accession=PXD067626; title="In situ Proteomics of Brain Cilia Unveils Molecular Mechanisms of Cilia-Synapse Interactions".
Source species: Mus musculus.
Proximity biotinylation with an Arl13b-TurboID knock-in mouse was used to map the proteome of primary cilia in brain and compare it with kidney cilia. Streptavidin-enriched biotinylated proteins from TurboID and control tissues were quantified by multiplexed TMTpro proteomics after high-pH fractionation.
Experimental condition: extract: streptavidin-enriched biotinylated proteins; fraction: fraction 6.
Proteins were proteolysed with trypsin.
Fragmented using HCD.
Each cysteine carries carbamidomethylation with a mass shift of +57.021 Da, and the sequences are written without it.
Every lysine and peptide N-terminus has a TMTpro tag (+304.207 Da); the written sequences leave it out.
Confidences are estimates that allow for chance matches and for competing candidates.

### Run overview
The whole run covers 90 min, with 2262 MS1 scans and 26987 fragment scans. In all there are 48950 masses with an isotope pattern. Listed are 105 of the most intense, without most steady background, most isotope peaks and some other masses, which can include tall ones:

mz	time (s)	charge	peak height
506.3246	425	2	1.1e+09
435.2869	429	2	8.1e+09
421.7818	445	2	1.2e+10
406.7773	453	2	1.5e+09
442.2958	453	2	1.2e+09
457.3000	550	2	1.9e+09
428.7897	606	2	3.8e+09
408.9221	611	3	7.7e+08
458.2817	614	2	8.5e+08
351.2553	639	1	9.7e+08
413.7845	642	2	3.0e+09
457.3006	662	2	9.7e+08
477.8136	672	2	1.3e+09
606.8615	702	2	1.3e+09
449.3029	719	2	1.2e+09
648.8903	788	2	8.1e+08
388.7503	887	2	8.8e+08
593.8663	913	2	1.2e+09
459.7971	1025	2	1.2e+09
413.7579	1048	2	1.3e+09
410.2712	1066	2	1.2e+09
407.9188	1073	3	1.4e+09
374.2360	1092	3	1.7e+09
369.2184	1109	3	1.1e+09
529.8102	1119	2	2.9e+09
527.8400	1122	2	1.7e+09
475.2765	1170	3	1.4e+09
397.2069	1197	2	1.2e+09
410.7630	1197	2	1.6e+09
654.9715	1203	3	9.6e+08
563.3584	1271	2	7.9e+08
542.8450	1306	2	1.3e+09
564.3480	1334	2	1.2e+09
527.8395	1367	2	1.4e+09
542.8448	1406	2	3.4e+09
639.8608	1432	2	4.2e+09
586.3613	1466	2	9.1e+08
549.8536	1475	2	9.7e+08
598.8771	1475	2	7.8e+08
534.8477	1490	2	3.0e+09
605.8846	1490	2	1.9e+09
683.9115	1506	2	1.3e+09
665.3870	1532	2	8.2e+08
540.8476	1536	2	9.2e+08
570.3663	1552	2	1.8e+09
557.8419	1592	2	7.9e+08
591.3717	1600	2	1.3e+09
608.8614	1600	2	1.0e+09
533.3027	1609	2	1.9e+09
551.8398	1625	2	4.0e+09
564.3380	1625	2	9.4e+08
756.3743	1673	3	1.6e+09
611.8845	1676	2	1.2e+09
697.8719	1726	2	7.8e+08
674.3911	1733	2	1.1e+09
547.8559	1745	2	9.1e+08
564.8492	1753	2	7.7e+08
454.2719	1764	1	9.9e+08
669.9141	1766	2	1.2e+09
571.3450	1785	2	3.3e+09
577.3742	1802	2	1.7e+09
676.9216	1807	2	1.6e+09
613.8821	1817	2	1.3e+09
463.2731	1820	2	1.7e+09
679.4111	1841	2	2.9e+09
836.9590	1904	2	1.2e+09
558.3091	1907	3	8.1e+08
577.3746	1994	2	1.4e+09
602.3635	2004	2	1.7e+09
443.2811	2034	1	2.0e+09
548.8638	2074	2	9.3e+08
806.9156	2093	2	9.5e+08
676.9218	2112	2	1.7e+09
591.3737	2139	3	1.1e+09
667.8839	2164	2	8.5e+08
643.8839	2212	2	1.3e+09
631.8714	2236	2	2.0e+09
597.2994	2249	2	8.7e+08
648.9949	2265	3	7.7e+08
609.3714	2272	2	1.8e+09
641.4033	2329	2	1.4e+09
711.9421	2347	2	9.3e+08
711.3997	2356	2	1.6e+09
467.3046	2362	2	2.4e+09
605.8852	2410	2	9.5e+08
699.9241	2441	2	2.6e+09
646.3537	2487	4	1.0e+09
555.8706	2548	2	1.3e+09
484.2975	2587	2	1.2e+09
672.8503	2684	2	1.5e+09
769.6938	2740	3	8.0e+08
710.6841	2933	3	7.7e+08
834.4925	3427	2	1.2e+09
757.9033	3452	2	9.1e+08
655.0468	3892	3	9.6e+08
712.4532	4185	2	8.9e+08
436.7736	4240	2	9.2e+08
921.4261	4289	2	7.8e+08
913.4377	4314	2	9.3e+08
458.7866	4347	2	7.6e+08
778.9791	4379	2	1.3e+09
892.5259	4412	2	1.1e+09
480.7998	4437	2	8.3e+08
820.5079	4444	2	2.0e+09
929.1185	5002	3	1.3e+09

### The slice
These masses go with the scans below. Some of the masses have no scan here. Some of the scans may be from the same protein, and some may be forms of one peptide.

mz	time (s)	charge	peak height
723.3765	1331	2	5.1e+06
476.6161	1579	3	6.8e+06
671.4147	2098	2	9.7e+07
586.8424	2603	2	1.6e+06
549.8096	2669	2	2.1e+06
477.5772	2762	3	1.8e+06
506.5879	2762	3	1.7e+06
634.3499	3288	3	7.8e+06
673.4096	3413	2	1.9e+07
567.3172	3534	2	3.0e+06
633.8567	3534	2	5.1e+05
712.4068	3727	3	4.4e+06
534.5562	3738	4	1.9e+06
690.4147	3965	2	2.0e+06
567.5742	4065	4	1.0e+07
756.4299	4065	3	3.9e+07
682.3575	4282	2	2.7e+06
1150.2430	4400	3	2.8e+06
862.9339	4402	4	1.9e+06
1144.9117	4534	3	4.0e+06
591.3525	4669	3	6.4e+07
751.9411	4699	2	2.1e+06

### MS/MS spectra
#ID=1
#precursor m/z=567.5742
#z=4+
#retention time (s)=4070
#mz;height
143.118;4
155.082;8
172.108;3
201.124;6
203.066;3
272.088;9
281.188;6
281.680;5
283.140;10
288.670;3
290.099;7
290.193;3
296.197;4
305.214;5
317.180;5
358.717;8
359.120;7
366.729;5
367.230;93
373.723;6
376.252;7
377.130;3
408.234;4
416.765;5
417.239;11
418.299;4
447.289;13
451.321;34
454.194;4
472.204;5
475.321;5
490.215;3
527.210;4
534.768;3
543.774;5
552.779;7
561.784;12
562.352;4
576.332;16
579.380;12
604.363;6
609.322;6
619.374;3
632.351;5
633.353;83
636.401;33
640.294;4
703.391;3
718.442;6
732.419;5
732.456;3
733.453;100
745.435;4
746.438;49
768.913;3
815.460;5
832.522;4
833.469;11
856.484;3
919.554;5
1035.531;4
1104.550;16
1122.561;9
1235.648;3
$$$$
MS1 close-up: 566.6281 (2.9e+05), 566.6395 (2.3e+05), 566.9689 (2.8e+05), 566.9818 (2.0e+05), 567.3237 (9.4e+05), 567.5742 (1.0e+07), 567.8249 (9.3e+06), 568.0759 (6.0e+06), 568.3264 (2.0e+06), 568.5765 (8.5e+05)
Assigned peaks: 451.321 is y1 +K; 579.380 is y2 +Q; 290.193 is y2^2; 636.401 is y3 +G; 733.453 is y4 +P; 367.230 is y4^2; 832.522 is y5 +V; 416.765 is y5^2; 919.554 is y6 +S; 376.252 is b1 +A; 447.289 is b2 +A; 576.332 is b3 +E; 633.353 is b4 +G; 746.438 is b5 +I; 833.469 is b6 +S; 1035.531 is b8 +SD; 1122.561 is b9 +S; 1235.648 is b10 +L; 562.352 is y2-17; 281.680 is y2-17^2; 619.374 is y3-17; 358.717 is y4-17^2; 815.460 is b6-18; 1104.550 is b9-18; 718.442 is a5; 155.082 is int. PG; 201.124 is int. IS; 203.066 is int. SD; 272.088 is int. SSD-18; 283.140 is int. PGQ; 290.099 is int. SSD; 377.130 is int. SSDS; 305.214 is cleaved tag
Sequences that fit:
1. AAEGISSDSLLSVPGQK (0.99)
From: DmX-like protein 2 (Dmxl2, Q8BPN8)

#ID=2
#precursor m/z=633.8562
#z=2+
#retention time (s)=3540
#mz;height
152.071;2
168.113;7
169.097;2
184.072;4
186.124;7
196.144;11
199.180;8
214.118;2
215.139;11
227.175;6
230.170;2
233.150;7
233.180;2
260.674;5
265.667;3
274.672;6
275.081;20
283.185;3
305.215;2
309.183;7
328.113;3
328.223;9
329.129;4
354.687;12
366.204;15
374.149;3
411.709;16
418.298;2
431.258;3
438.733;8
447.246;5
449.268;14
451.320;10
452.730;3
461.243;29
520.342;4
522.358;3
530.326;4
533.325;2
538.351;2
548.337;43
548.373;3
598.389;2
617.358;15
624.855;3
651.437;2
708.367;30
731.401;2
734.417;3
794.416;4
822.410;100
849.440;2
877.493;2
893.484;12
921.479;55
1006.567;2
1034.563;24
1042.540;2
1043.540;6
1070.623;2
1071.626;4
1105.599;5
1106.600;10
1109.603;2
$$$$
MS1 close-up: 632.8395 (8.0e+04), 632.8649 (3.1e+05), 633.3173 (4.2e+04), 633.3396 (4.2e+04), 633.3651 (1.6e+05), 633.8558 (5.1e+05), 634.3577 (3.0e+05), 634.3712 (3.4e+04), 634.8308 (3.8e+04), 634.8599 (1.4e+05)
Assigned peaks: 233.150 is y2 +LT; 449.268 is b2 +GS; 548.337 is b3 +V; 708.367 is b4 +C; 822.410 is b5 +N; 921.479 is b6 +V; 1034.563 is b7 +L; 215.139 is y2-18; 328.223 is y3-18; 431.258 is b2-18; 530.326 is b3-18; 520.342 is a3; 794.416 is a5; 893.484 is a6; 1006.567 is a7; 624.855 is parent-18^2; 186.124 is int. NV-28; 199.180 is int. LL-28; 214.118 is int. NV; 227.175 is int. LL; 275.081 is int. CN; 374.149 is int. VCN; 305.215 is cleaved tag
Sequences that fit:
1. GSVCNVLLT (0.99)
From: DmX-like protein 2 (Dmxl2, Q8BPN8)

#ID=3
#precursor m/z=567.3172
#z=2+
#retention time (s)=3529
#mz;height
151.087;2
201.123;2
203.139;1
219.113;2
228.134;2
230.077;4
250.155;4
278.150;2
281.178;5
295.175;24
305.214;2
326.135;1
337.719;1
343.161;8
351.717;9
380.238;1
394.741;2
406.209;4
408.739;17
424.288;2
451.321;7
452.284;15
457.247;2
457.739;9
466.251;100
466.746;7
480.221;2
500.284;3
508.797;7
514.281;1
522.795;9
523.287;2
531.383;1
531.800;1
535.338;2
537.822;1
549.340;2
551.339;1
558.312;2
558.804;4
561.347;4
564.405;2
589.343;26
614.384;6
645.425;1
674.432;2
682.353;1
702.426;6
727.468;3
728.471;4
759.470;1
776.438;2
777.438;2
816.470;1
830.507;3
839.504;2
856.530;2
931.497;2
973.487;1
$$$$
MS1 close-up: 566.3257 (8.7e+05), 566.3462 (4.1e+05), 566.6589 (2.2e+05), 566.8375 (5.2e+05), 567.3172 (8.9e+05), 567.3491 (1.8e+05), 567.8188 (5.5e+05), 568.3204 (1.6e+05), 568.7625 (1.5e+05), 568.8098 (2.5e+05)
Assigned peaks: 203.139 is y2 +LA; 682.353 is y6; 452.284 is b1 +F; 589.343 is b2 +H; 702.426 is b3 +L; 816.470 is b4 +N; 408.739 is b4^2; 931.497 is b5 +D; 466.251 is b5^2; 522.795 is b6^2 +L; 457.247 is b5-18^2; 457.739 is b5-17^2; 514.281 is b6-17^2; 424.288 is a1; 561.347 is a2; 674.432 is a3; 558.312 is parent-18^2; 558.804 is parent-17^2; 228.134 is int. LN; 230.077 is int. ND; 343.161 is int. LND; 480.221 is int. HLND; 305.214 is cleaved tag
Sequences that fit:
1. FHLNDLA (0.95)
From: DmX-like protein 2 (Dmxl2, Q8BPN8) (or a close relative)

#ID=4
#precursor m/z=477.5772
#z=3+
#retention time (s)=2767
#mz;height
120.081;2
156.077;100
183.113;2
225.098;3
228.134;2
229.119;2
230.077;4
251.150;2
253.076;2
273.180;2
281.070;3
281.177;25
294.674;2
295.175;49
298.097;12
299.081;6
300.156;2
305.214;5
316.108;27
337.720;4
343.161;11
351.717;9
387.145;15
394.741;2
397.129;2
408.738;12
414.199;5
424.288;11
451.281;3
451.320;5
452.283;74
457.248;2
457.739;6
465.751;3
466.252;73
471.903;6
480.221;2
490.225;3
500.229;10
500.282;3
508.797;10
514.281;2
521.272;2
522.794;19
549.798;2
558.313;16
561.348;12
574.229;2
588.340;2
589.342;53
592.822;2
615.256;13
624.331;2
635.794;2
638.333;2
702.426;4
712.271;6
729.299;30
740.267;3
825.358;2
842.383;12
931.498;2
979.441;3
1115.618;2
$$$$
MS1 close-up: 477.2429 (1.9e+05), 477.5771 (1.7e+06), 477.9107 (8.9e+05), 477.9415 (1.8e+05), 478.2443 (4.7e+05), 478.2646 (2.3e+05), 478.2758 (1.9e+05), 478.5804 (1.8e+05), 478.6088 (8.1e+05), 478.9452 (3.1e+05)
Compared with scan 3, the neutral mass is about 297.09 Da heavier. Recurring here: that scan's b1, b2, b3, b4^2, b5, b5^2 and b6^2. Moved by the same mass: that scan's y2 to 500.229 (y4 here), y6 to 979.441 (y8 here).
Assigned peaks: 156.077 is y1 +H; 316.108 is y2 +C; 387.145 is y3 +A; 500.229 is y4 +L; 615.256 is y5 +D; 729.299 is y6 +N; 842.383 is y7 +L; 979.441 is y8 +H; 490.225 is y8^2; 452.283 is b1 +F; 589.342 is b2 +H; 295.175 is b2^2; 702.426 is b3 +L; 351.717 is b3^2; 408.738 is b4^2 +N; 931.498 is b5 +D; 466.252 is b5^2; 522.794 is b6^2 +L; 1115.618 is b7 +A; 558.313 is b7^2; 638.333 is b8^2 +C; 298.097 is y2-18; 712.271 is y6-17; 825.358 is y7-17; 457.248 is b5-18^2; 457.739 is b5-17^2; 514.281 is b6-17^2; 549.798 is b7-17^2; 424.288 is a1; 561.348 is a2; 471.903 is parent-17^3; 228.134 is int. LN; 229.119 is int. DL; 230.077 is int. ND; 251.150 is int. HL; 300.156 is int. DLA; 343.161 is int. LND; 414.199 is int. NDLA; 480.221 is int. HLND; 120.081 is imm. F; 305.214 is cleaved tag
Sequences that fit:
1. FHLNDLACH (0.99)
From: DmX-like protein 2 (Dmxl2, Q8BPN8) (or a close relative)

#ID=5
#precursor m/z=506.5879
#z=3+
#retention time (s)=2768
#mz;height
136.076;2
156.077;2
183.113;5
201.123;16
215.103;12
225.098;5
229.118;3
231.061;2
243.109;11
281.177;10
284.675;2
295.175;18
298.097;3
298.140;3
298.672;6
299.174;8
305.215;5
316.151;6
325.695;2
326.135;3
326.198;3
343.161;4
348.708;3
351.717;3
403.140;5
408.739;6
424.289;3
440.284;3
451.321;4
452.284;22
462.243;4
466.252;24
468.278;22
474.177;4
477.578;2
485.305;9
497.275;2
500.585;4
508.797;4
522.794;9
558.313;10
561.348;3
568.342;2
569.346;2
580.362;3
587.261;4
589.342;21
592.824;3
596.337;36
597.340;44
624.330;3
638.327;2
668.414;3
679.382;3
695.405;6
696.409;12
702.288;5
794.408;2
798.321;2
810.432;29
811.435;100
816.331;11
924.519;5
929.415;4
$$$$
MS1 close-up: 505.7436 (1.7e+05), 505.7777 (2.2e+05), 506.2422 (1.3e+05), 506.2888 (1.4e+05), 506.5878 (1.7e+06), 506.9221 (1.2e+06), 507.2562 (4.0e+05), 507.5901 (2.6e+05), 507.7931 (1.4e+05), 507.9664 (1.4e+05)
Compared with scan 4, this peptide measures about 87.03 Da heavier. The two peak together, so the shorter may have broken off the longer in the ion source. Shared peaks include scan 4's b2, b2^2, b3^2, b4^2, b5^2, b6^2, b7^2 and b8^2. Shifted by that mass: that scan's y1 to 243.109 (y2 here), y2 to 403.140 (y3 here), y3 to 474.177 (y4 here), y4 to 587.261 (y5 here), y5 to 702.288 (y6 here).
Assigned peaks: 243.109 is y2 +HS; 403.140 is y3 +C; 474.177 is y4 +A; 587.261 is y5 +L; 702.288 is y6 +D; 816.331 is y7 +N; 929.415 is y8 +L; 452.284 is b1 +F; 589.342 is b2 +H; 295.175 is b2^2; 351.717 is b3^2 +L; 408.739 is b4^2 +N; 466.252 is b5^2 +D; 522.794 is b6^2 +L; 558.313 is b7^2 +A; 638.327 is b8^2 +C; 225.098 is y2-18; 798.321 is y7-18; 424.289 is a1; 561.348 is a2; 500.585 is parent-18^3; 343.161 is int. LND; 305.215 is cleaved tag
Sequences that fit:
1. FHLNDLACHS (0.99)
From: DmX-like protein 2 (Dmxl2, Q8BPN8) (or a close relative)

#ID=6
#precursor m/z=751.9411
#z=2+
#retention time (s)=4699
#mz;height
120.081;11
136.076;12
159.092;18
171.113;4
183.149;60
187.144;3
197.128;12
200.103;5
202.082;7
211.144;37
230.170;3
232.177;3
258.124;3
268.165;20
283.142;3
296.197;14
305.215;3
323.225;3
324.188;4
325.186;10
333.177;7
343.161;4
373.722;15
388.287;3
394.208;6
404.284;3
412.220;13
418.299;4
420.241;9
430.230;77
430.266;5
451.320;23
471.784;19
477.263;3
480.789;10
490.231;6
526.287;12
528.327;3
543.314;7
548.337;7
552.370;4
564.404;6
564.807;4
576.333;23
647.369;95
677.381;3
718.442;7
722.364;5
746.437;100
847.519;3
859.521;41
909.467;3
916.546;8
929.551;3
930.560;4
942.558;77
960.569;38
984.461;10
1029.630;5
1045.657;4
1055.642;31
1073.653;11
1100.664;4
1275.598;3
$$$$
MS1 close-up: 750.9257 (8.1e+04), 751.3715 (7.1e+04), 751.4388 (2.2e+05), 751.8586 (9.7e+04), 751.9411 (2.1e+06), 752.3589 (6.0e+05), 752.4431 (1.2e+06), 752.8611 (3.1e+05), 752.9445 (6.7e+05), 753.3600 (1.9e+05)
Assigned peaks: 333.177 is y4; 430.230 is y5 +P; 543.314 is y6 +L; 420.241 is b1 +D; 477.263 is b2 +G; 576.333 is b3 +V; 647.369 is b4 +A; 746.437 is b5 +V; 859.521 is b6 +I; 960.569 is b7 +T; 1073.653 is b8 +L; 202.082 is y3-18; 412.220 is y5-18; 942.558 is b7-18; 1055.642 is b8-18; 548.337 is a3; 718.442 is a5; 1045.657 is a8; 171.113 is int. VA; 183.149 is int. LP-28; 211.144 is int. LP; 268.165 is int. PLG; 325.186 is int. PLGG; 305.215 is cleaved tag
Sequences that fit:
1. DGVAVITLPLGGS (0.99)
From: DmX-like protein 2 (Dmxl2, Q8BPN8)

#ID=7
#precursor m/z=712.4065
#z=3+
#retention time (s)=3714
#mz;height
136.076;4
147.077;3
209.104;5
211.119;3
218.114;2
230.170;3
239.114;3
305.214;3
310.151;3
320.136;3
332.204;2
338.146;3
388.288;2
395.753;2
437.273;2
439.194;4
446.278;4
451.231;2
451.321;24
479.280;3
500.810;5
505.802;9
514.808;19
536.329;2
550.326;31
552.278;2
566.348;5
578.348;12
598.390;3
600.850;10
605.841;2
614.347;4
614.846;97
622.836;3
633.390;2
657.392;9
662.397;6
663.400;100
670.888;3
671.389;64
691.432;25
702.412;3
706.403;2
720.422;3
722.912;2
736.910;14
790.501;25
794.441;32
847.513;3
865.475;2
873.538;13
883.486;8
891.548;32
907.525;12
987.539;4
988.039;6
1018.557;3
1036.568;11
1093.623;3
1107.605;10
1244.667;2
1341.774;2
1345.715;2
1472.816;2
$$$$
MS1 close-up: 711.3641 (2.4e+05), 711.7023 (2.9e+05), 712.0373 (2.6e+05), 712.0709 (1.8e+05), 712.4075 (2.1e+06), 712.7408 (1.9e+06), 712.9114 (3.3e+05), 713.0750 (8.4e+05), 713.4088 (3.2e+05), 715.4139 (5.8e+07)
Assigned peaks: 451.321 is y1 +K; 566.348 is y2 +D; 663.400 is y3 +P; 332.204 is y3^2; 794.441 is y4 +M; 907.525 is y5 +L; 1036.568 is y6 +E; 1107.605 is y7 +A; 1244.667 is y8 +H; 622.836 is y8^2; 1345.715 is y9 +T; 479.280 is b2 +SS; 578.348 is b3 +V; 691.432 is b4 +L; 790.501 is b5 +V; 891.548 is b6 +T; 514.808 is b7^2 +H; 550.326 is b8^2 +A; 614.846 is b9^2 +E; 1341.774 is b10 +L; 671.389 is b10^2; 1472.816 is b11 +M; 736.910 is b11^2; 1018.557 is y6-18; 873.538 is b6-18; 505.802 is b7-18^2; 605.841 is b9-18^2; 706.403 is parent-18^3; 209.104 is int. HA; 211.119 is int. TH-28; 239.114 is int. TH; 310.151 is int. THA; 320.136 is int. HAE-18; 338.146 is int. HAE; 439.194 is int. THAE; 451.231 is int. HAEL; 305.214 is cleaved tag
Sequences that fit:
1. SSVLVTHAELMPDK (0.99)
From: DmX-like protein 2 (Dmxl2, Q8BPN8)

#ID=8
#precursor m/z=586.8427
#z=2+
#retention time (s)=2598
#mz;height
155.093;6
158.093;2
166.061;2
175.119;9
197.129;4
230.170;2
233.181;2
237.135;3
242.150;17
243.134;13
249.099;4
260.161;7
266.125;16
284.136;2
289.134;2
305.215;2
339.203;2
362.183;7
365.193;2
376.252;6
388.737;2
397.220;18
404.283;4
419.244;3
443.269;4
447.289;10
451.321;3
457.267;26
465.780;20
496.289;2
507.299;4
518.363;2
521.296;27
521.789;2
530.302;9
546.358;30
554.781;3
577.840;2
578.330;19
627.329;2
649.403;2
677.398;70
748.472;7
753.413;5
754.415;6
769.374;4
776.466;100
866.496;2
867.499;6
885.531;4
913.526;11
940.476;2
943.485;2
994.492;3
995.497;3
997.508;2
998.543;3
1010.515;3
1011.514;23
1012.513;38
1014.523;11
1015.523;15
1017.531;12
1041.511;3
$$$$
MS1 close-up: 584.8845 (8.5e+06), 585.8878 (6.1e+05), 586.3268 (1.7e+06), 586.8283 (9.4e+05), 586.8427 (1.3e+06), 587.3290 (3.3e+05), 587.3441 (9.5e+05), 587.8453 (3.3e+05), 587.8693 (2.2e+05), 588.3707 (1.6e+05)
Assigned peaks: 260.161 is y2 +QL; 397.220 is y3 +H; 496.289 is y4 +V; 627.329 is y5 +M; 376.252 is b1 +A; 447.289 is b2 +A; 546.358 is b3 +V; 677.398 is b4 +M; 776.466 is b5 +V; 913.526 is b6 +H; 457.267 is b6^2; 521.296 is b7^2 +Q; 242.150 is y2-18; 243.134 is y2-17; 518.363 is a3; 649.403 is a4; 748.472 is a5; 885.531 is a6; 577.840 is parent-18^2; 578.330 is parent-17^2; 237.135 is int. VH; 266.125 is int. HQ; 365.193 is int. VHQ; 305.215 is cleaved tag
Sequences that fit:
1. AAVMVHQL (0.99)
From: Catenin beta-1 (Ctnnb1, Q02248)

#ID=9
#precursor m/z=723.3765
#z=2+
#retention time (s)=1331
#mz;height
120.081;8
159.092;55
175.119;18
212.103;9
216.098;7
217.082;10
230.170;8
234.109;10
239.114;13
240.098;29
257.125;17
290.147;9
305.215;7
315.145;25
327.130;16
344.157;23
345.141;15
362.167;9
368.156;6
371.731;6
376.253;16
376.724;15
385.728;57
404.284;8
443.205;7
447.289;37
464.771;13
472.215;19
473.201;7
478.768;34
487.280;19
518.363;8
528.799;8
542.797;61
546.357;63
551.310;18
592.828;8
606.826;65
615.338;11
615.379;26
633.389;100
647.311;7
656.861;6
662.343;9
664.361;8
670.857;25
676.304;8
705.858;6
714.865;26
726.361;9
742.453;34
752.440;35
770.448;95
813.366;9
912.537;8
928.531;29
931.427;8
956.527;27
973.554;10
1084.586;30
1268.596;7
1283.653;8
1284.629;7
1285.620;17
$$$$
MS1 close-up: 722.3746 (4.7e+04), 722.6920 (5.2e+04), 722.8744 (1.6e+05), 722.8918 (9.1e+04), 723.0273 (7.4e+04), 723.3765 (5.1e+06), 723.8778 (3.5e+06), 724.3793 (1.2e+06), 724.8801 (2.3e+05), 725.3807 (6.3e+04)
Assigned peaks: 234.109 is y2 +QS; 362.167 is y3 +Q; 676.304 is y5 +WQ; 813.366 is y6 +H; 376.253 is b1 +A; 447.289 is b2 +A; 546.357 is b3 +V; 633.389 is b4 +S; 770.448 is b5 +H; 385.728 is b5^2; 956.527 is b6 +W; 478.768 is b6^2; 1084.586 is b7 +Q; 542.797 is b7^2; 606.826 is b8^2 +Q; 670.857 is b9^2 +Q; 216.098 is y2-18; 217.082 is y2-17; 344.157 is y3-18; 345.141 is y3-17; 472.215 is y4-18; 473.201 is y4-17; 615.379 is b4-18; 752.440 is b5-18; 376.724 is b5-18^2; 662.343 is b9-17^2; 518.363 is a3; 742.453 is a5; 928.531 is a6; 714.865 is parent-17^2; 257.125 is int. QQ; 315.145 is int. WQ; 443.205 is int. WQQ; 159.092 is imm. W; 305.215 is cleaved tag
Sequences that fit:
1. AAVSHWQQQS (0.99)
From: Catenin beta-1 (Ctnnb1, Q02248)

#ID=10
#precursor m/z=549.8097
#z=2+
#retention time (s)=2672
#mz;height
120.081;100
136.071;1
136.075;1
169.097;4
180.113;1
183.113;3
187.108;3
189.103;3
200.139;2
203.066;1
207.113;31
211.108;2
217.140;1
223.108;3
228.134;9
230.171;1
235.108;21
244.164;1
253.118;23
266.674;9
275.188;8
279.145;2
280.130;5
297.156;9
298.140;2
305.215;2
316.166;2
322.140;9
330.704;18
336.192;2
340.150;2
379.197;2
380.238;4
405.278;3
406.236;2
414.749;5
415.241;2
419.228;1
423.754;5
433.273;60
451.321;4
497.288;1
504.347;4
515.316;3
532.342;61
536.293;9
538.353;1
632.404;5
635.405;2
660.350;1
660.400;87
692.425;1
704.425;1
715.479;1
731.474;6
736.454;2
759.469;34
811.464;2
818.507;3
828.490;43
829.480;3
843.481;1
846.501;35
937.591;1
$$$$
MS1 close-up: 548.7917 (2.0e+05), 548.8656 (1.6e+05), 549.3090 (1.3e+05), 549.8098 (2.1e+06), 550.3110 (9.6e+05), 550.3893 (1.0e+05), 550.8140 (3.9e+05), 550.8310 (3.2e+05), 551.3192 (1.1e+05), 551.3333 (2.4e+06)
Assigned peaks: 253.118 is y2 +FS; 340.150 is y3 +S; 433.273 is b1 +Q; 532.342 is b2 +V; 660.400 is b3 +Q; 759.469 is b4 +V; 846.501 is b5 +S; 235.108 is y2-18; 322.140 is y3-18; 515.316 is b2-17; 828.490 is b5-18; 829.480 is b5-17; 405.278 is a1; 504.347 is a2; 632.404 is a3; 731.474 is a4; 818.507 is a5; 169.097 is int. VS-18; 187.108 is int. VS; 200.139 is int. VQ-28; 228.134 is int. VQ; 120.081 is imm. F; 305.215 is cleaved tag
Sequences that fit:
1. QVQVSFS (0.98)
From: DmX-like protein 2 (Dmxl2, Q8BPN8)

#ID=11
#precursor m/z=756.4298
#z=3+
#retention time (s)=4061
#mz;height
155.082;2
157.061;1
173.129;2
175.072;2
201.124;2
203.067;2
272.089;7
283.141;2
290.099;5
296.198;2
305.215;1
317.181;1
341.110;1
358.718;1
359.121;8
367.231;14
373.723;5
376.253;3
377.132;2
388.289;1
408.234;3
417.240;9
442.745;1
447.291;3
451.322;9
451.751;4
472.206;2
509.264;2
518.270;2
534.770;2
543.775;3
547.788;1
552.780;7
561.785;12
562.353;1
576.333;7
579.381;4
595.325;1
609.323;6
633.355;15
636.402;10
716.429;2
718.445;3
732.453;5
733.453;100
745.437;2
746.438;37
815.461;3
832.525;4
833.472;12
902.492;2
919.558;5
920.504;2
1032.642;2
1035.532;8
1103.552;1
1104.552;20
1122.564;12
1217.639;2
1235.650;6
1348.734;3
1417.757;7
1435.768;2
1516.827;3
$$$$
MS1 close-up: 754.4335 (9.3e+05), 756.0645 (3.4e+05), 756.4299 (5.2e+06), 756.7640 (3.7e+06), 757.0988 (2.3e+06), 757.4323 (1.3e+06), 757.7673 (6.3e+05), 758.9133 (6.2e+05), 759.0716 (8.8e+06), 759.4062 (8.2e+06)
Same neutral mass as scan 1, at another charge and at about the same time. The peaks in common include that scan's b10, y1, y2, y3, y4, y4^2, y5 and y6.
Assigned peaks: 451.322 is y1 +K; 579.381 is y2 +Q; 636.402 is y3 +G; 733.453 is y4 +P; 367.231 is y4^2; 832.525 is y5 +V; 919.558 is y6 +S; 1032.642 is y7 +L; 376.253 is b1 +A; 447.291 is b2 +A; 576.333 is b3 +E; 633.355 is b4 +G; 746.438 is b5 +I; 833.472 is b6 +S; 920.504 is b7 +S; 1035.532 is b8 +D; 1122.564 is b9 +S; 1235.650 is b10 +L; 1348.734 is b11 +L; 1435.768 is b12 +S; 562.353 is y2-17; 716.429 is y4-17; 358.718 is y4-17^2; 815.461 is b6-18; 902.492 is b7-18; 1104.552 is b9-18; 1217.639 is b10-18; 1417.757 is b12-18; 1516.827 is b13-18; 718.445 is a5; 155.082 is int. PG; 157.061 is int. SS-18; 173.129 is int. IS-28; 175.072 is int. SS; 201.124 is int. IS; 203.067 is int. SD; 272.089 is int. SSD-18; 283.141 is int. PGQ; 290.099 is int. SSD; 377.132 is int. SSDS; 305.215 is cleaved tag
Sequences that fit:
1. AAEGISSDSLLSVPGQK (0.99)
From: DmX-like protein 2 (Dmxl2, Q8BPN8)

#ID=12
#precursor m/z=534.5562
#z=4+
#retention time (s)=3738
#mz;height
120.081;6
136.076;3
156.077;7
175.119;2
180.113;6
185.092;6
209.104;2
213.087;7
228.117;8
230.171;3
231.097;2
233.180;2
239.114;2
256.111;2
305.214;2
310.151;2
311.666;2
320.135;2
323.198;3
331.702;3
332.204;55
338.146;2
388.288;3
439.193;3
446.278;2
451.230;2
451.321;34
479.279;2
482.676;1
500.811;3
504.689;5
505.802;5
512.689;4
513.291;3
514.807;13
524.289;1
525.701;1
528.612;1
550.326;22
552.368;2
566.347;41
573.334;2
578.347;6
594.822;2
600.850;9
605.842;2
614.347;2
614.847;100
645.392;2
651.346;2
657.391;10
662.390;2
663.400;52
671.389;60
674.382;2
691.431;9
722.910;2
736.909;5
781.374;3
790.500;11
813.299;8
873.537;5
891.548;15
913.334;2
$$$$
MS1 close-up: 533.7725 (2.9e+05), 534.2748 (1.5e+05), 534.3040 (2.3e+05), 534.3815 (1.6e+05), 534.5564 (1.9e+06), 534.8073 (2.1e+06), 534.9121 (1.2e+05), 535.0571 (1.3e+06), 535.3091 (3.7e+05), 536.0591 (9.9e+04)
The same neutral mass as scan 7, at another charge and at about the same time. Shared peaks include scan 7's b8^2, b9^2, b10^2, b11^2, y1, y2, y3 and y3^2.
Assigned peaks: 451.321 is y1 +K; 566.347 is y2 +D; 663.400 is y3 +P; 332.204 is y3^2; 479.279 is b2 +SS; 578.347 is b3 +V; 691.431 is b4 +L; 790.500 is b5 +V; 891.548 is b6 +T; 514.807 is b7^2 +H; 550.326 is b8^2 +A; 614.847 is b9^2 +E; 671.389 is b10^2 +L; 736.909 is b11^2 +M; 645.392 is y3-18; 323.198 is y3-18^2; 873.537 is b6-18; 505.802 is b7-18^2; 605.842 is b9-18^2; 662.390 is b10-18^2; 185.092 is int. PD-28; 209.104 is int. HA; 213.087 is int. PD; 239.114 is int. TH; 310.151 is int. THA; 320.135 is int. HAE-18; 338.146 is int. HAE; 439.193 is int. THAE; 451.230 is int. HAEL; 305.214 is cleaved tag
Sequences that fit:
1. SSVLVTHAELMPDK (0.99)
From: DmX-like protein 2 (Dmxl2, Q8BPN8)

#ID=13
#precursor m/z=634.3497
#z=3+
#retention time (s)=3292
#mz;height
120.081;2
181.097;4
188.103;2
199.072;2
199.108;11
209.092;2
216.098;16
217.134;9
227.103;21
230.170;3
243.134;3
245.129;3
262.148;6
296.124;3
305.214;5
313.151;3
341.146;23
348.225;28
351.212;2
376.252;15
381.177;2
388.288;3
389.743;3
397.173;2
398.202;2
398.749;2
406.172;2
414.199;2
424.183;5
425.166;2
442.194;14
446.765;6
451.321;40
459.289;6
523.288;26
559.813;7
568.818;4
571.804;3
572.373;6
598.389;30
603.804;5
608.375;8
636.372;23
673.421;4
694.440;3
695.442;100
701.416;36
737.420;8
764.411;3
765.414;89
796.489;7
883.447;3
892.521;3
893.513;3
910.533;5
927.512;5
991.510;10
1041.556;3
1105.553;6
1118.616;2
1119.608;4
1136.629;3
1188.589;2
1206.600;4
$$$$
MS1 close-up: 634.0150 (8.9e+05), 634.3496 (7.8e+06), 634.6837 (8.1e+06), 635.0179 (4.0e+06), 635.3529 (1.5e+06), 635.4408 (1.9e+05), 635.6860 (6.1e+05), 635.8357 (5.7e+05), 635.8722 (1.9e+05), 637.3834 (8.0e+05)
Assigned peaks: 451.321 is y1 +K; 598.389 is y2 +F; 695.442 is y3 +P; 348.225 is y3^2; 796.489 is y4 +T; 398.749 is y4^2; 910.533 is y5 +N; 1136.629 is y7 +PE; 568.818 is y7^2; 376.252 is b1 +A; 523.288 is b2 +M[+15.9949]; 636.372 is b3 +L; 765.414 is b4 +E; 991.510 is b6 +PE; 1105.553 is b7 +N; 1206.600 is b8 +T; 389.743 is y4-18^2; 892.521 is y5-18; 893.513 is y5-17; 446.765 is y5-18^2; 1118.616 is y7-18; 1119.608 is y7-17; 559.813 is y7-18^2; 459.289 is b2-64; 572.373 is b3-64; 701.416 is b4-64; 927.512 is b6-64; 1041.556 is b7-64; 1188.589 is b8-18; 608.375 is a3; 737.420 is a4; 181.097 is int. TP-18; 188.103 is int. NT-28; 199.108 is int. TP; 209.092 is int. EP-18; 216.098 is int. NT; 217.134 is int. PF-28; 227.103 is int. EP; 243.134 is int. LE; 245.129 is int. PF; 313.151 is int. NTP; 341.146 is int. PEN; 442.194 is int. PENT; 120.081 is imm. F; 305.214 is cleaved tag
Sequences that fit:
1. AM[+15.9949]LEPENTPFK (0.99)
From: DmX-like protein 2 (Dmxl2, Q8BPN8)

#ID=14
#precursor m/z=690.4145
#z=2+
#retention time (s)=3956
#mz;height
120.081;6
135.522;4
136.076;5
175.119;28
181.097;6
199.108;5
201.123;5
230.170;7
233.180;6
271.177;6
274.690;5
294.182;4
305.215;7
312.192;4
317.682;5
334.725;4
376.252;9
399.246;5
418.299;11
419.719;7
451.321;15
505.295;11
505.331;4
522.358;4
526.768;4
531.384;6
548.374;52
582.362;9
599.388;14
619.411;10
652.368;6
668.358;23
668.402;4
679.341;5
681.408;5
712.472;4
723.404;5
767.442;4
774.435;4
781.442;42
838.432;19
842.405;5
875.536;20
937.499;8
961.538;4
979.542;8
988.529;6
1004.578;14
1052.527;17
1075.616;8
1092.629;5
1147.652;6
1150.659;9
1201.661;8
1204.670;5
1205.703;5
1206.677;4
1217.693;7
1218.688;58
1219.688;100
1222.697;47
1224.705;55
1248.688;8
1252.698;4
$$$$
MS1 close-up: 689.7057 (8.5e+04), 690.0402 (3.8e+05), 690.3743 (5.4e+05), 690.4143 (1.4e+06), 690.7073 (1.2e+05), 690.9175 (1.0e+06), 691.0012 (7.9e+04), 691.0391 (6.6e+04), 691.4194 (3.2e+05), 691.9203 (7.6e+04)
Assigned peaks: 175.119 is y1 +R; 599.388 is y5; 712.472 is y6 +I; 875.536 is y7 +Y; 1004.578 is y8 +E; 376.252 is b1 +A; 505.295 is b2 +E; 668.358 is b3 +Y; 781.442 is b4 +I; 979.542 is b6 +PT; 1092.629 is b7 +I; 1205.703 is b8 +I; 271.177 is y2-17; 582.362 is y5-17; 961.538 is b6-18; 681.408 is parent-18^2; 294.182 is int. IPT-18; 312.192 is int. IPT; 136.076 is imm. Y; 305.215 is cleaved tag
Sequences that fit:
1. AEYIPTIIR (0.99)
From: NMDA receptor synaptonuclear signaling and neuronal migration factor (Nsmf, Q99NF2)

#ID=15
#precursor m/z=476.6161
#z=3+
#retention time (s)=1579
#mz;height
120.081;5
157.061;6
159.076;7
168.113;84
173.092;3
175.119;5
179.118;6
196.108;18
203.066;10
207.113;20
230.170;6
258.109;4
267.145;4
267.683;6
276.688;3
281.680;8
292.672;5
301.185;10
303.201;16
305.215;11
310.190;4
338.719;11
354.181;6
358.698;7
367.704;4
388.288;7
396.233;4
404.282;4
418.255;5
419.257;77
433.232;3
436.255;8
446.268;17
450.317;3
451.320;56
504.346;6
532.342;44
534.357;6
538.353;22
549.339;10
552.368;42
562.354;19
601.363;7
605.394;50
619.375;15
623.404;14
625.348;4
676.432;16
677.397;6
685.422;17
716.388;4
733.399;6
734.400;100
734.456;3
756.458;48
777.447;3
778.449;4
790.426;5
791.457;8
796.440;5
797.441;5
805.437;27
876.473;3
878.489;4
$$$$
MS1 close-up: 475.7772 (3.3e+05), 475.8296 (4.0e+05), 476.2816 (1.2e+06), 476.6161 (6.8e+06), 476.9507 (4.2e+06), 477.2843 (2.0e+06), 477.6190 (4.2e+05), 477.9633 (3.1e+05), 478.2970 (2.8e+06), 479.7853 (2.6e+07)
Assigned peaks: 451.320 is y1 +K; 552.368 is y2 +T; 276.688 is y2^2; 623.404 is y3 +A; 419.257 is b1 +N; 532.342 is b2 +L; 619.375 is b3 +S; 734.400 is b4 +D; 805.437 is b5 +A; 876.473 is b6 +A; 534.357 is y2-18; 267.683 is y2-18^2; 605.394 is y3-18; 303.201 is y3-18^2; 676.432 is y4-18; 338.719 is y4-18^2; 791.457 is y5-18; 396.233 is y5-18^2; 878.489 is y6-18; 601.363 is b3-18; 716.388 is b4-18; 504.346 is a2; 777.447 is a5; 173.092 is int. AT; 203.066 is int. SD; 258.109 is int. DAA; 305.215 is cleaved tag
Sequences that fit:
1. NLSDAATK (0.99)
From: Catenin beta-1 (Ctnnb1, Q02248)

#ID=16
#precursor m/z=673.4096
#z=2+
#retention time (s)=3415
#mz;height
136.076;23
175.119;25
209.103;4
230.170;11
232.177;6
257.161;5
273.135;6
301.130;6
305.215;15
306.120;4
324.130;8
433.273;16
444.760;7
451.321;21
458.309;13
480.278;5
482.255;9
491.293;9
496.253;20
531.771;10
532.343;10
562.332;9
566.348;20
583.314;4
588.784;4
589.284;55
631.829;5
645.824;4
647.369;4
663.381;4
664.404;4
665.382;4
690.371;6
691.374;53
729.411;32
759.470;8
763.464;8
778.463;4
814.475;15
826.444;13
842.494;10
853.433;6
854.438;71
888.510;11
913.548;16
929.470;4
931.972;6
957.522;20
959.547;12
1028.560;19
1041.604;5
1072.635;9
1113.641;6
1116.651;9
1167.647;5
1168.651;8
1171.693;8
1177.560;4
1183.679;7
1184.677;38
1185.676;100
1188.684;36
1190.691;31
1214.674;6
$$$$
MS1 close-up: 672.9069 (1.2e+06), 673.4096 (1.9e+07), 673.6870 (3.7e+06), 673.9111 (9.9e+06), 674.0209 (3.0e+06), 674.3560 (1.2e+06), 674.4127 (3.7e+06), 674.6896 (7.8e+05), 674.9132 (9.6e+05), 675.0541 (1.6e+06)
Assigned peaks: 175.119 is y1 +R; 458.309 is y4 +ALV; 814.475 is y8; 913.548 is y9 +V; 433.273 is b1 +Q; 532.343 is b2 +V; 759.470 is b5 +GGI; 888.510 is b6 +E; 959.547 is b7 +A; 1072.635 is b8 +L; 1171.693 is b9 +V; 257.161 is y2-17; 664.404 is parent-18^2; 305.215 is cleaved tag
Sequences that fit:
1. QVGGIEALVR (0.99)
From: Catenin beta-1 (Ctnnb1, Q02248)

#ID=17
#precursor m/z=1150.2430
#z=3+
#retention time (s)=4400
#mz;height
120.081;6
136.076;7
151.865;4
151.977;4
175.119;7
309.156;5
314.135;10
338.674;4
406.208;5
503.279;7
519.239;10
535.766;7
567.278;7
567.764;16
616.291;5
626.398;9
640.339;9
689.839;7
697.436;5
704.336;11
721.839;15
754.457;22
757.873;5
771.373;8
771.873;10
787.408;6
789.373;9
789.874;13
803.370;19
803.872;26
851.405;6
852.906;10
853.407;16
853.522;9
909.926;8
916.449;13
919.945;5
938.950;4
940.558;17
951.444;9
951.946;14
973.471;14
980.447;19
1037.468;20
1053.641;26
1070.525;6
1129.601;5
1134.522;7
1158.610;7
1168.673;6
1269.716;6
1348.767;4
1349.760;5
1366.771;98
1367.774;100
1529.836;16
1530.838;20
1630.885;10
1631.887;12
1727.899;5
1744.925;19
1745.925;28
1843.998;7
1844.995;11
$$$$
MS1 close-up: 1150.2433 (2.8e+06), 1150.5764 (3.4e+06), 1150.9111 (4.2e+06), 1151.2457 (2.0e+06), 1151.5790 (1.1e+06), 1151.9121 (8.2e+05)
Assigned peaks: 175.119 is y1 +R; 626.398 is y6; 697.436 is y7 +A; 754.457 is y8 +G; 853.522 is y9 +V; 940.558 is y10 +S; 1053.641 is y11 +L; 1168.673 is y12 +D; 1269.716 is y13 +T; 1366.771 is y14 +P; 1529.836 is y15 +Y; 1630.885 is y16 +T; 1744.925 is y17 +N; 1843.998 is y18 +V; 567.278 is b2 +M[+15.9949]D; 704.336 is b3 +H; 851.405 is b4 +F; 980.447 is b5 +E; 1037.468 is b6 +G; 519.239 is b6^2; 1134.522 is b7 +P; 567.764 is b7^2; 616.291 is b8^2 +P; 721.839 is b10^2 +PN; 803.370 is b11^2 +Y; 852.906 is b12^2 +V; 909.926 is b13^2 +N; 1348.767 is y14-18; 1727.899 is y17-17; 503.279 is b2-64; 640.339 is b3-64; 787.408 is b4-64; 916.449 is b5-64; 973.471 is b6-64; 1070.525 is b7-64; 951.444 is b14-18^2; 951.946 is b14-17^2; 309.156 is int. PPN; 314.135 is int. PTD; 406.208 is int. PPPN; 120.081 is imm. F; 136.076 is imm. Y; 803.872 is b11^2 M+1; 853.407 is b12^2 M+1; 1349.760 is y14-18 M+1; 1367.774 is y14 M+1; 1530.838 is y15 M+1; 1631.887 is y16 M+1; 1745.925 is y17 M+1; 1844.995 is y18 M+1
Sequences that fit:
1. M[+15.9949]DHFEGPPPNYVNTYPTDLSVGAGPAILR (0.99)
From: DmX-like protein 2 (Dmxl2, Q8BPN8)

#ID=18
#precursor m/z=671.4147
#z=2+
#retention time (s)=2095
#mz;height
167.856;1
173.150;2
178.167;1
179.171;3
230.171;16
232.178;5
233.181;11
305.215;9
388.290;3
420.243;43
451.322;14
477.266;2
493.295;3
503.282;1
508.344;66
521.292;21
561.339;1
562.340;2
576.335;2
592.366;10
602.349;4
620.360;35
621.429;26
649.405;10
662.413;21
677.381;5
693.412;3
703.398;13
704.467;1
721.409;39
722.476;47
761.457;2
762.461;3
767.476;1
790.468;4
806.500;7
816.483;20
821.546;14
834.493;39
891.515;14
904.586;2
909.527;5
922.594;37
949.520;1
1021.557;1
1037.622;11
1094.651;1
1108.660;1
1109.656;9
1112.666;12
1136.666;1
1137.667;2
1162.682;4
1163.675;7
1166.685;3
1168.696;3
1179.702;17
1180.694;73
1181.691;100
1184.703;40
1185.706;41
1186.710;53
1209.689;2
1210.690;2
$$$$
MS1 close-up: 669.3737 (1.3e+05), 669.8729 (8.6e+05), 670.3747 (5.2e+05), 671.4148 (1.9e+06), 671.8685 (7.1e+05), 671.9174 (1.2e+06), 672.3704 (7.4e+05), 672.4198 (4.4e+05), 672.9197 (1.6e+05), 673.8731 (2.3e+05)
Assigned peaks: 451.322 is y1 +K; 508.344 is y2 +G; 621.429 is y3 +I; 722.476 is y4 +T; 821.546 is y5 +V; 922.594 is y6 +T; 420.243 is b1 +D; 521.292 is b2 +T; 620.360 is b3 +V; 721.409 is b4 +T; 834.493 is b5 +I; 891.515 is b6 +G; 704.467 is y4-18; 904.586 is y6-18; 503.282 is b2-18; 602.349 is b3-18; 703.398 is b4-18; 816.483 is b5-18; 493.295 is a2; 592.366 is a3; 693.412 is a4; 806.500 is a5; 662.413 is parent-18^2; 305.215 is cleaved tag
Sequences that fit:
1. DTVTIGK (0.99)
From: DmX-like protein 2 (Dmxl2, Q8BPN8)

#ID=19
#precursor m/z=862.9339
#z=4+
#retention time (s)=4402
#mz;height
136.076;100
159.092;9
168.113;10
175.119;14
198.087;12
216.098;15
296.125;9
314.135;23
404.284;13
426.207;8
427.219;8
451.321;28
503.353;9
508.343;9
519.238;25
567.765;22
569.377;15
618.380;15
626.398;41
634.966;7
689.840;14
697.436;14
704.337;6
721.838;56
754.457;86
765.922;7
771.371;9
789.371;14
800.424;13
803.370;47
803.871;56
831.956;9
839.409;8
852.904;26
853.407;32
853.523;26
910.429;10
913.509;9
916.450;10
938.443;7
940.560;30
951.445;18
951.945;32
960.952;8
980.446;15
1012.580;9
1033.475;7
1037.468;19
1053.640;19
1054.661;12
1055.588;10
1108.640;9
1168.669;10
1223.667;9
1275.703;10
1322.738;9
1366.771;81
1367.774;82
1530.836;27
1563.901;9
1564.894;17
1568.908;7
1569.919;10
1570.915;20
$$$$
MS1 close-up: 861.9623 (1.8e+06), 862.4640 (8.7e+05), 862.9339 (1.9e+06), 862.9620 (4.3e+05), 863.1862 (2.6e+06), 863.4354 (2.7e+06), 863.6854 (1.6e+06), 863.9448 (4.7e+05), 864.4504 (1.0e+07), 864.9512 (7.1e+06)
The same neutral mass as scan 17, at another charge and at about the same time. Shared peaks include scan 17's y6, y7, y8, y9, y10, y11, y12 and y14.
Assigned peaks: 175.119 is y1 +R; 569.377 is y5; 626.398 is y6 +G; 697.436 is y7 +A; 754.457 is y8 +G; 853.523 is y9 +V; 940.560 is y10 +S; 1053.640 is y11 +L; 1168.669 is y12 +D; 1366.771 is y14 +PT; 704.337 is b3 +M[+15.9949]DH; 426.207 is b4^2 +F; 980.446 is b5 +E; 1037.468 is b6 +G; 519.238 is b6^2; 567.765 is b7^2 +P; 721.838 is b10^2 +PPN; 803.370 is b11^2 +Y; 852.904 is b12^2 +V; 916.450 is b5-64; 951.445 is b14-18^2; 951.945 is b14-17^2; 1033.475 is b15-17^2; 198.087 is int. NT-18; 216.098 is int. NT; 296.125 is int. PTD-18; 314.135 is int. PTD; 427.219 is int. PTDL; 136.076 is imm. Y; 803.871 is b11^2 M+1; 853.407 is b12^2 M+1; 1367.774 is y14 M+1
Sequences that fit:
1. M[+15.9949]DHFEGPPPNYVNTYPTDLSVGAGPAILR (0.99)
From: DmX-like protein 2 (Dmxl2, Q8BPN8)

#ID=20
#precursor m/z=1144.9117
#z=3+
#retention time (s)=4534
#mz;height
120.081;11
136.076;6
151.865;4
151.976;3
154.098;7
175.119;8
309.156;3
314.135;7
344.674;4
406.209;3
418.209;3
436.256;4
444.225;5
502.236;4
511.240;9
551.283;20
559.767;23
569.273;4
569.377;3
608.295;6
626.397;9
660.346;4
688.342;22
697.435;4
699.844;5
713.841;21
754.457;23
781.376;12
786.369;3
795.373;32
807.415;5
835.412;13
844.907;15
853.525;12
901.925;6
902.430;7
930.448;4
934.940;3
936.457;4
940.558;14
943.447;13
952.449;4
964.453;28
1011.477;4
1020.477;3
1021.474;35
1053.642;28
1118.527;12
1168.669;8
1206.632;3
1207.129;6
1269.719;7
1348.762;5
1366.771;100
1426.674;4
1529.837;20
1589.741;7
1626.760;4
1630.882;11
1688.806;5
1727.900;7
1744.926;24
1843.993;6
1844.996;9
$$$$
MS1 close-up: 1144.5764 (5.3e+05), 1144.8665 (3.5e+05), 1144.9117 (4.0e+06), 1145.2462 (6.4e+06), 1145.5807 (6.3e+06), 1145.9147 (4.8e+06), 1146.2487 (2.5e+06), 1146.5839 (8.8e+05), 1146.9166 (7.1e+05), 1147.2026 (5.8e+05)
Relative to scan 19, this peptide measures about 15.99 Da lighter. Recurring here: that scan's y6, y7, y8, y9, y10, y11, y12 and y14. Shifted by that mass, divided by the ion's charge: scan 19's b3 to 688.342, b4^2 to 418.209, b5 to 964.453, b6 to 1021.474, b6^2 to 511.240.
Assigned peaks: 175.119 is y1 +R; 569.377 is y5; 626.397 is y6 +G; 697.435 is y7 +A; 754.457 is y8 +G; 853.525 is y9 +V; 940.558 is y10 +S; 1053.642 is y11 +L; 1168.669 is y12 +D; 1269.719 is y13 +T; 1366.771 is y14 +P; 1529.837 is y15 +Y; 1630.882 is y16 +T; 1744.926 is y17 +N; 1843.993 is y18 +V; 1206.632 is y23^2; 436.256 is b1 +M; 551.283 is b2 +D; 688.342 is b3 +H; 344.674 is b3^2; 835.412 is b4 +F; 418.209 is b4^2; 964.453 is b5 +E; 1021.474 is b6 +G; 511.240 is b6^2; 1118.527 is b7 +P; 559.767 is b7^2; 608.295 is b8^2 +P; 1426.674 is b10 +PN; 713.841 is b10^2; 1589.741 is b11 +Y; 795.373 is b11^2; 1688.806 is b12 +V; 844.907 is b12^2; 901.925 is b13^2 +N; 952.449 is b14^2 +T; 1348.762 is y14-18; 1727.900 is y17-17; 502.236 is b6-18^2; 786.369 is b11-18^2; 943.447 is b14-18^2; 660.346 is a3; 807.415 is a4; 936.457 is a5; 309.156 is int. PPN; 314.135 is int. PTD; 406.209 is int. PPPN; 569.273 is int. PPPNY; 120.081 is imm. F; 136.076 is imm. Y; 902.430 is b13^2 M+1; 1207.129 is y23^2 M+1; 1844.996 is y18 M+1
Sequences that fit:
1. MDHFEGPPPNYVNTYPTDLSVGAGPAILR (0.99)
From: DmX-like protein 2 (Dmxl2, Q8BPN8)

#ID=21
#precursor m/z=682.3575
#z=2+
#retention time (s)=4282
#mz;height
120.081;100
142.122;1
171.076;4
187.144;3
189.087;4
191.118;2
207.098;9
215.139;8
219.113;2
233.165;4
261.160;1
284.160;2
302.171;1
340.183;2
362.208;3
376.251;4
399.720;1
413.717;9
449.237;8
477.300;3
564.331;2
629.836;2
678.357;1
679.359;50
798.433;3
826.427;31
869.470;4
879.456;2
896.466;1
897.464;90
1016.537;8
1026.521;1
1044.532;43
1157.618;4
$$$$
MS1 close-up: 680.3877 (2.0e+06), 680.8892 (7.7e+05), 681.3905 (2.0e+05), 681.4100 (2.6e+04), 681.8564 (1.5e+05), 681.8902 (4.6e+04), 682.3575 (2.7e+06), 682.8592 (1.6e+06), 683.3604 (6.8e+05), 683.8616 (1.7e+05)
Assigned peaks: 207.098 is y2 +TS; 376.251 is b1 +A; 477.300 is b2 +T; 564.331 is b3 +S; 679.359 is b4 +D; 826.427 is b5 +F; 897.464 is b6 +A; 1044.532 is b7 +F; 1157.618 is b8 +I; 189.087 is y2-18; 302.171 is y3-18; 449.237 is y4-18; 879.456 is b6-18; 1026.521 is b7-18; 798.433 is a5; 869.470 is a6; 1016.537 is a7; 187.144 is int. IT-28; 191.118 is int. FA-28; 215.139 is int. IT; 219.113 is int. FA; 233.165 is int. FI-28; 261.160 is int. FI; 362.208 is int. FIT; 120.081 is imm. F
Sequences that fit:
1. ATSDFAFITS (0.99)
From: DmX-like protein 2 (Dmxl2, Q8BPN8)

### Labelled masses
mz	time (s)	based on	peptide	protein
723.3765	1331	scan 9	AAVSHWQQQS	Ctnnb1
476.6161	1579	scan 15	NLSDAATK	Ctnnb1
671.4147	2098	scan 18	DTVTIGK	Dmxl2
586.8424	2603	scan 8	AAVMVHQL	Ctnnb1
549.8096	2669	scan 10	QVQVSFS	Dmxl2
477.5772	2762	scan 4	FHLNDLACH	Dmxl2 (or a close relative)
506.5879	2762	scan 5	FHLNDLACHS	Dmxl2 (or a close relative)
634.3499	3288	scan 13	AM[+15.9949]LEPENTPFK	Dmxl2
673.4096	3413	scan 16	QVGGIEALVR	Ctnnb1
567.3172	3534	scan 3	FHLNDLA	Dmxl2 (or a close relative)
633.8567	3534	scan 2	GSVCNVLLT	Dmxl2
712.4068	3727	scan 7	SSVLVTHAELMPDK	Dmxl2
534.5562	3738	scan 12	SSVLVTHAELMPDK	Dmxl2
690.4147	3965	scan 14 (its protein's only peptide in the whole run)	AEYIPTIIR	Nsmf (rests on one peptide)
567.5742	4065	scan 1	AAEGISSDSLLSVPGQK	Dmxl2
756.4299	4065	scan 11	AAEGISSDSLLSVPGQK	Dmxl2
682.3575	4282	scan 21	ATSDFAFITS	Dmxl2
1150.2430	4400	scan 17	M[+15.9949]DHFEGPPPNYVNTYPTDLSVGAGPAILR	Dmxl2
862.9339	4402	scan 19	M[+15.9949]DHFEGPPPNYVNTYPTDLSVGAGPAILR	Dmxl2
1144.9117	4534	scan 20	MDHFEGPPPNYVNTYPTDLSVGAGPAILR	Dmxl2
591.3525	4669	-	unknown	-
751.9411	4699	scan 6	DGVAVITLPLGGS	Dmxl2

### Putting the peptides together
- Scans 1, 2, 3, 4, 5, 6, 7, 10, 11, 12, 13, 17, 18, 19, 20 and 21: 12 peptides of DmX-like protein 2 (Dmxl2, Q8BPN8). These scans cover residues 250-258, 325-338, 537-543, 650-659, 925-941, 1210-1222, 1407-1413, 2557-2585, 2588-2598 and 2850-2859 of its 3032 residues. 3 of the peptides could also come from a close relative.
- Scans 8, 9, 15 and 16: 4 peptides of Catenin beta-1 (Ctnnb1, Q02248). These scans cover residues 20-29, 171-178, 387-394 and 440-449 of its 781 residues.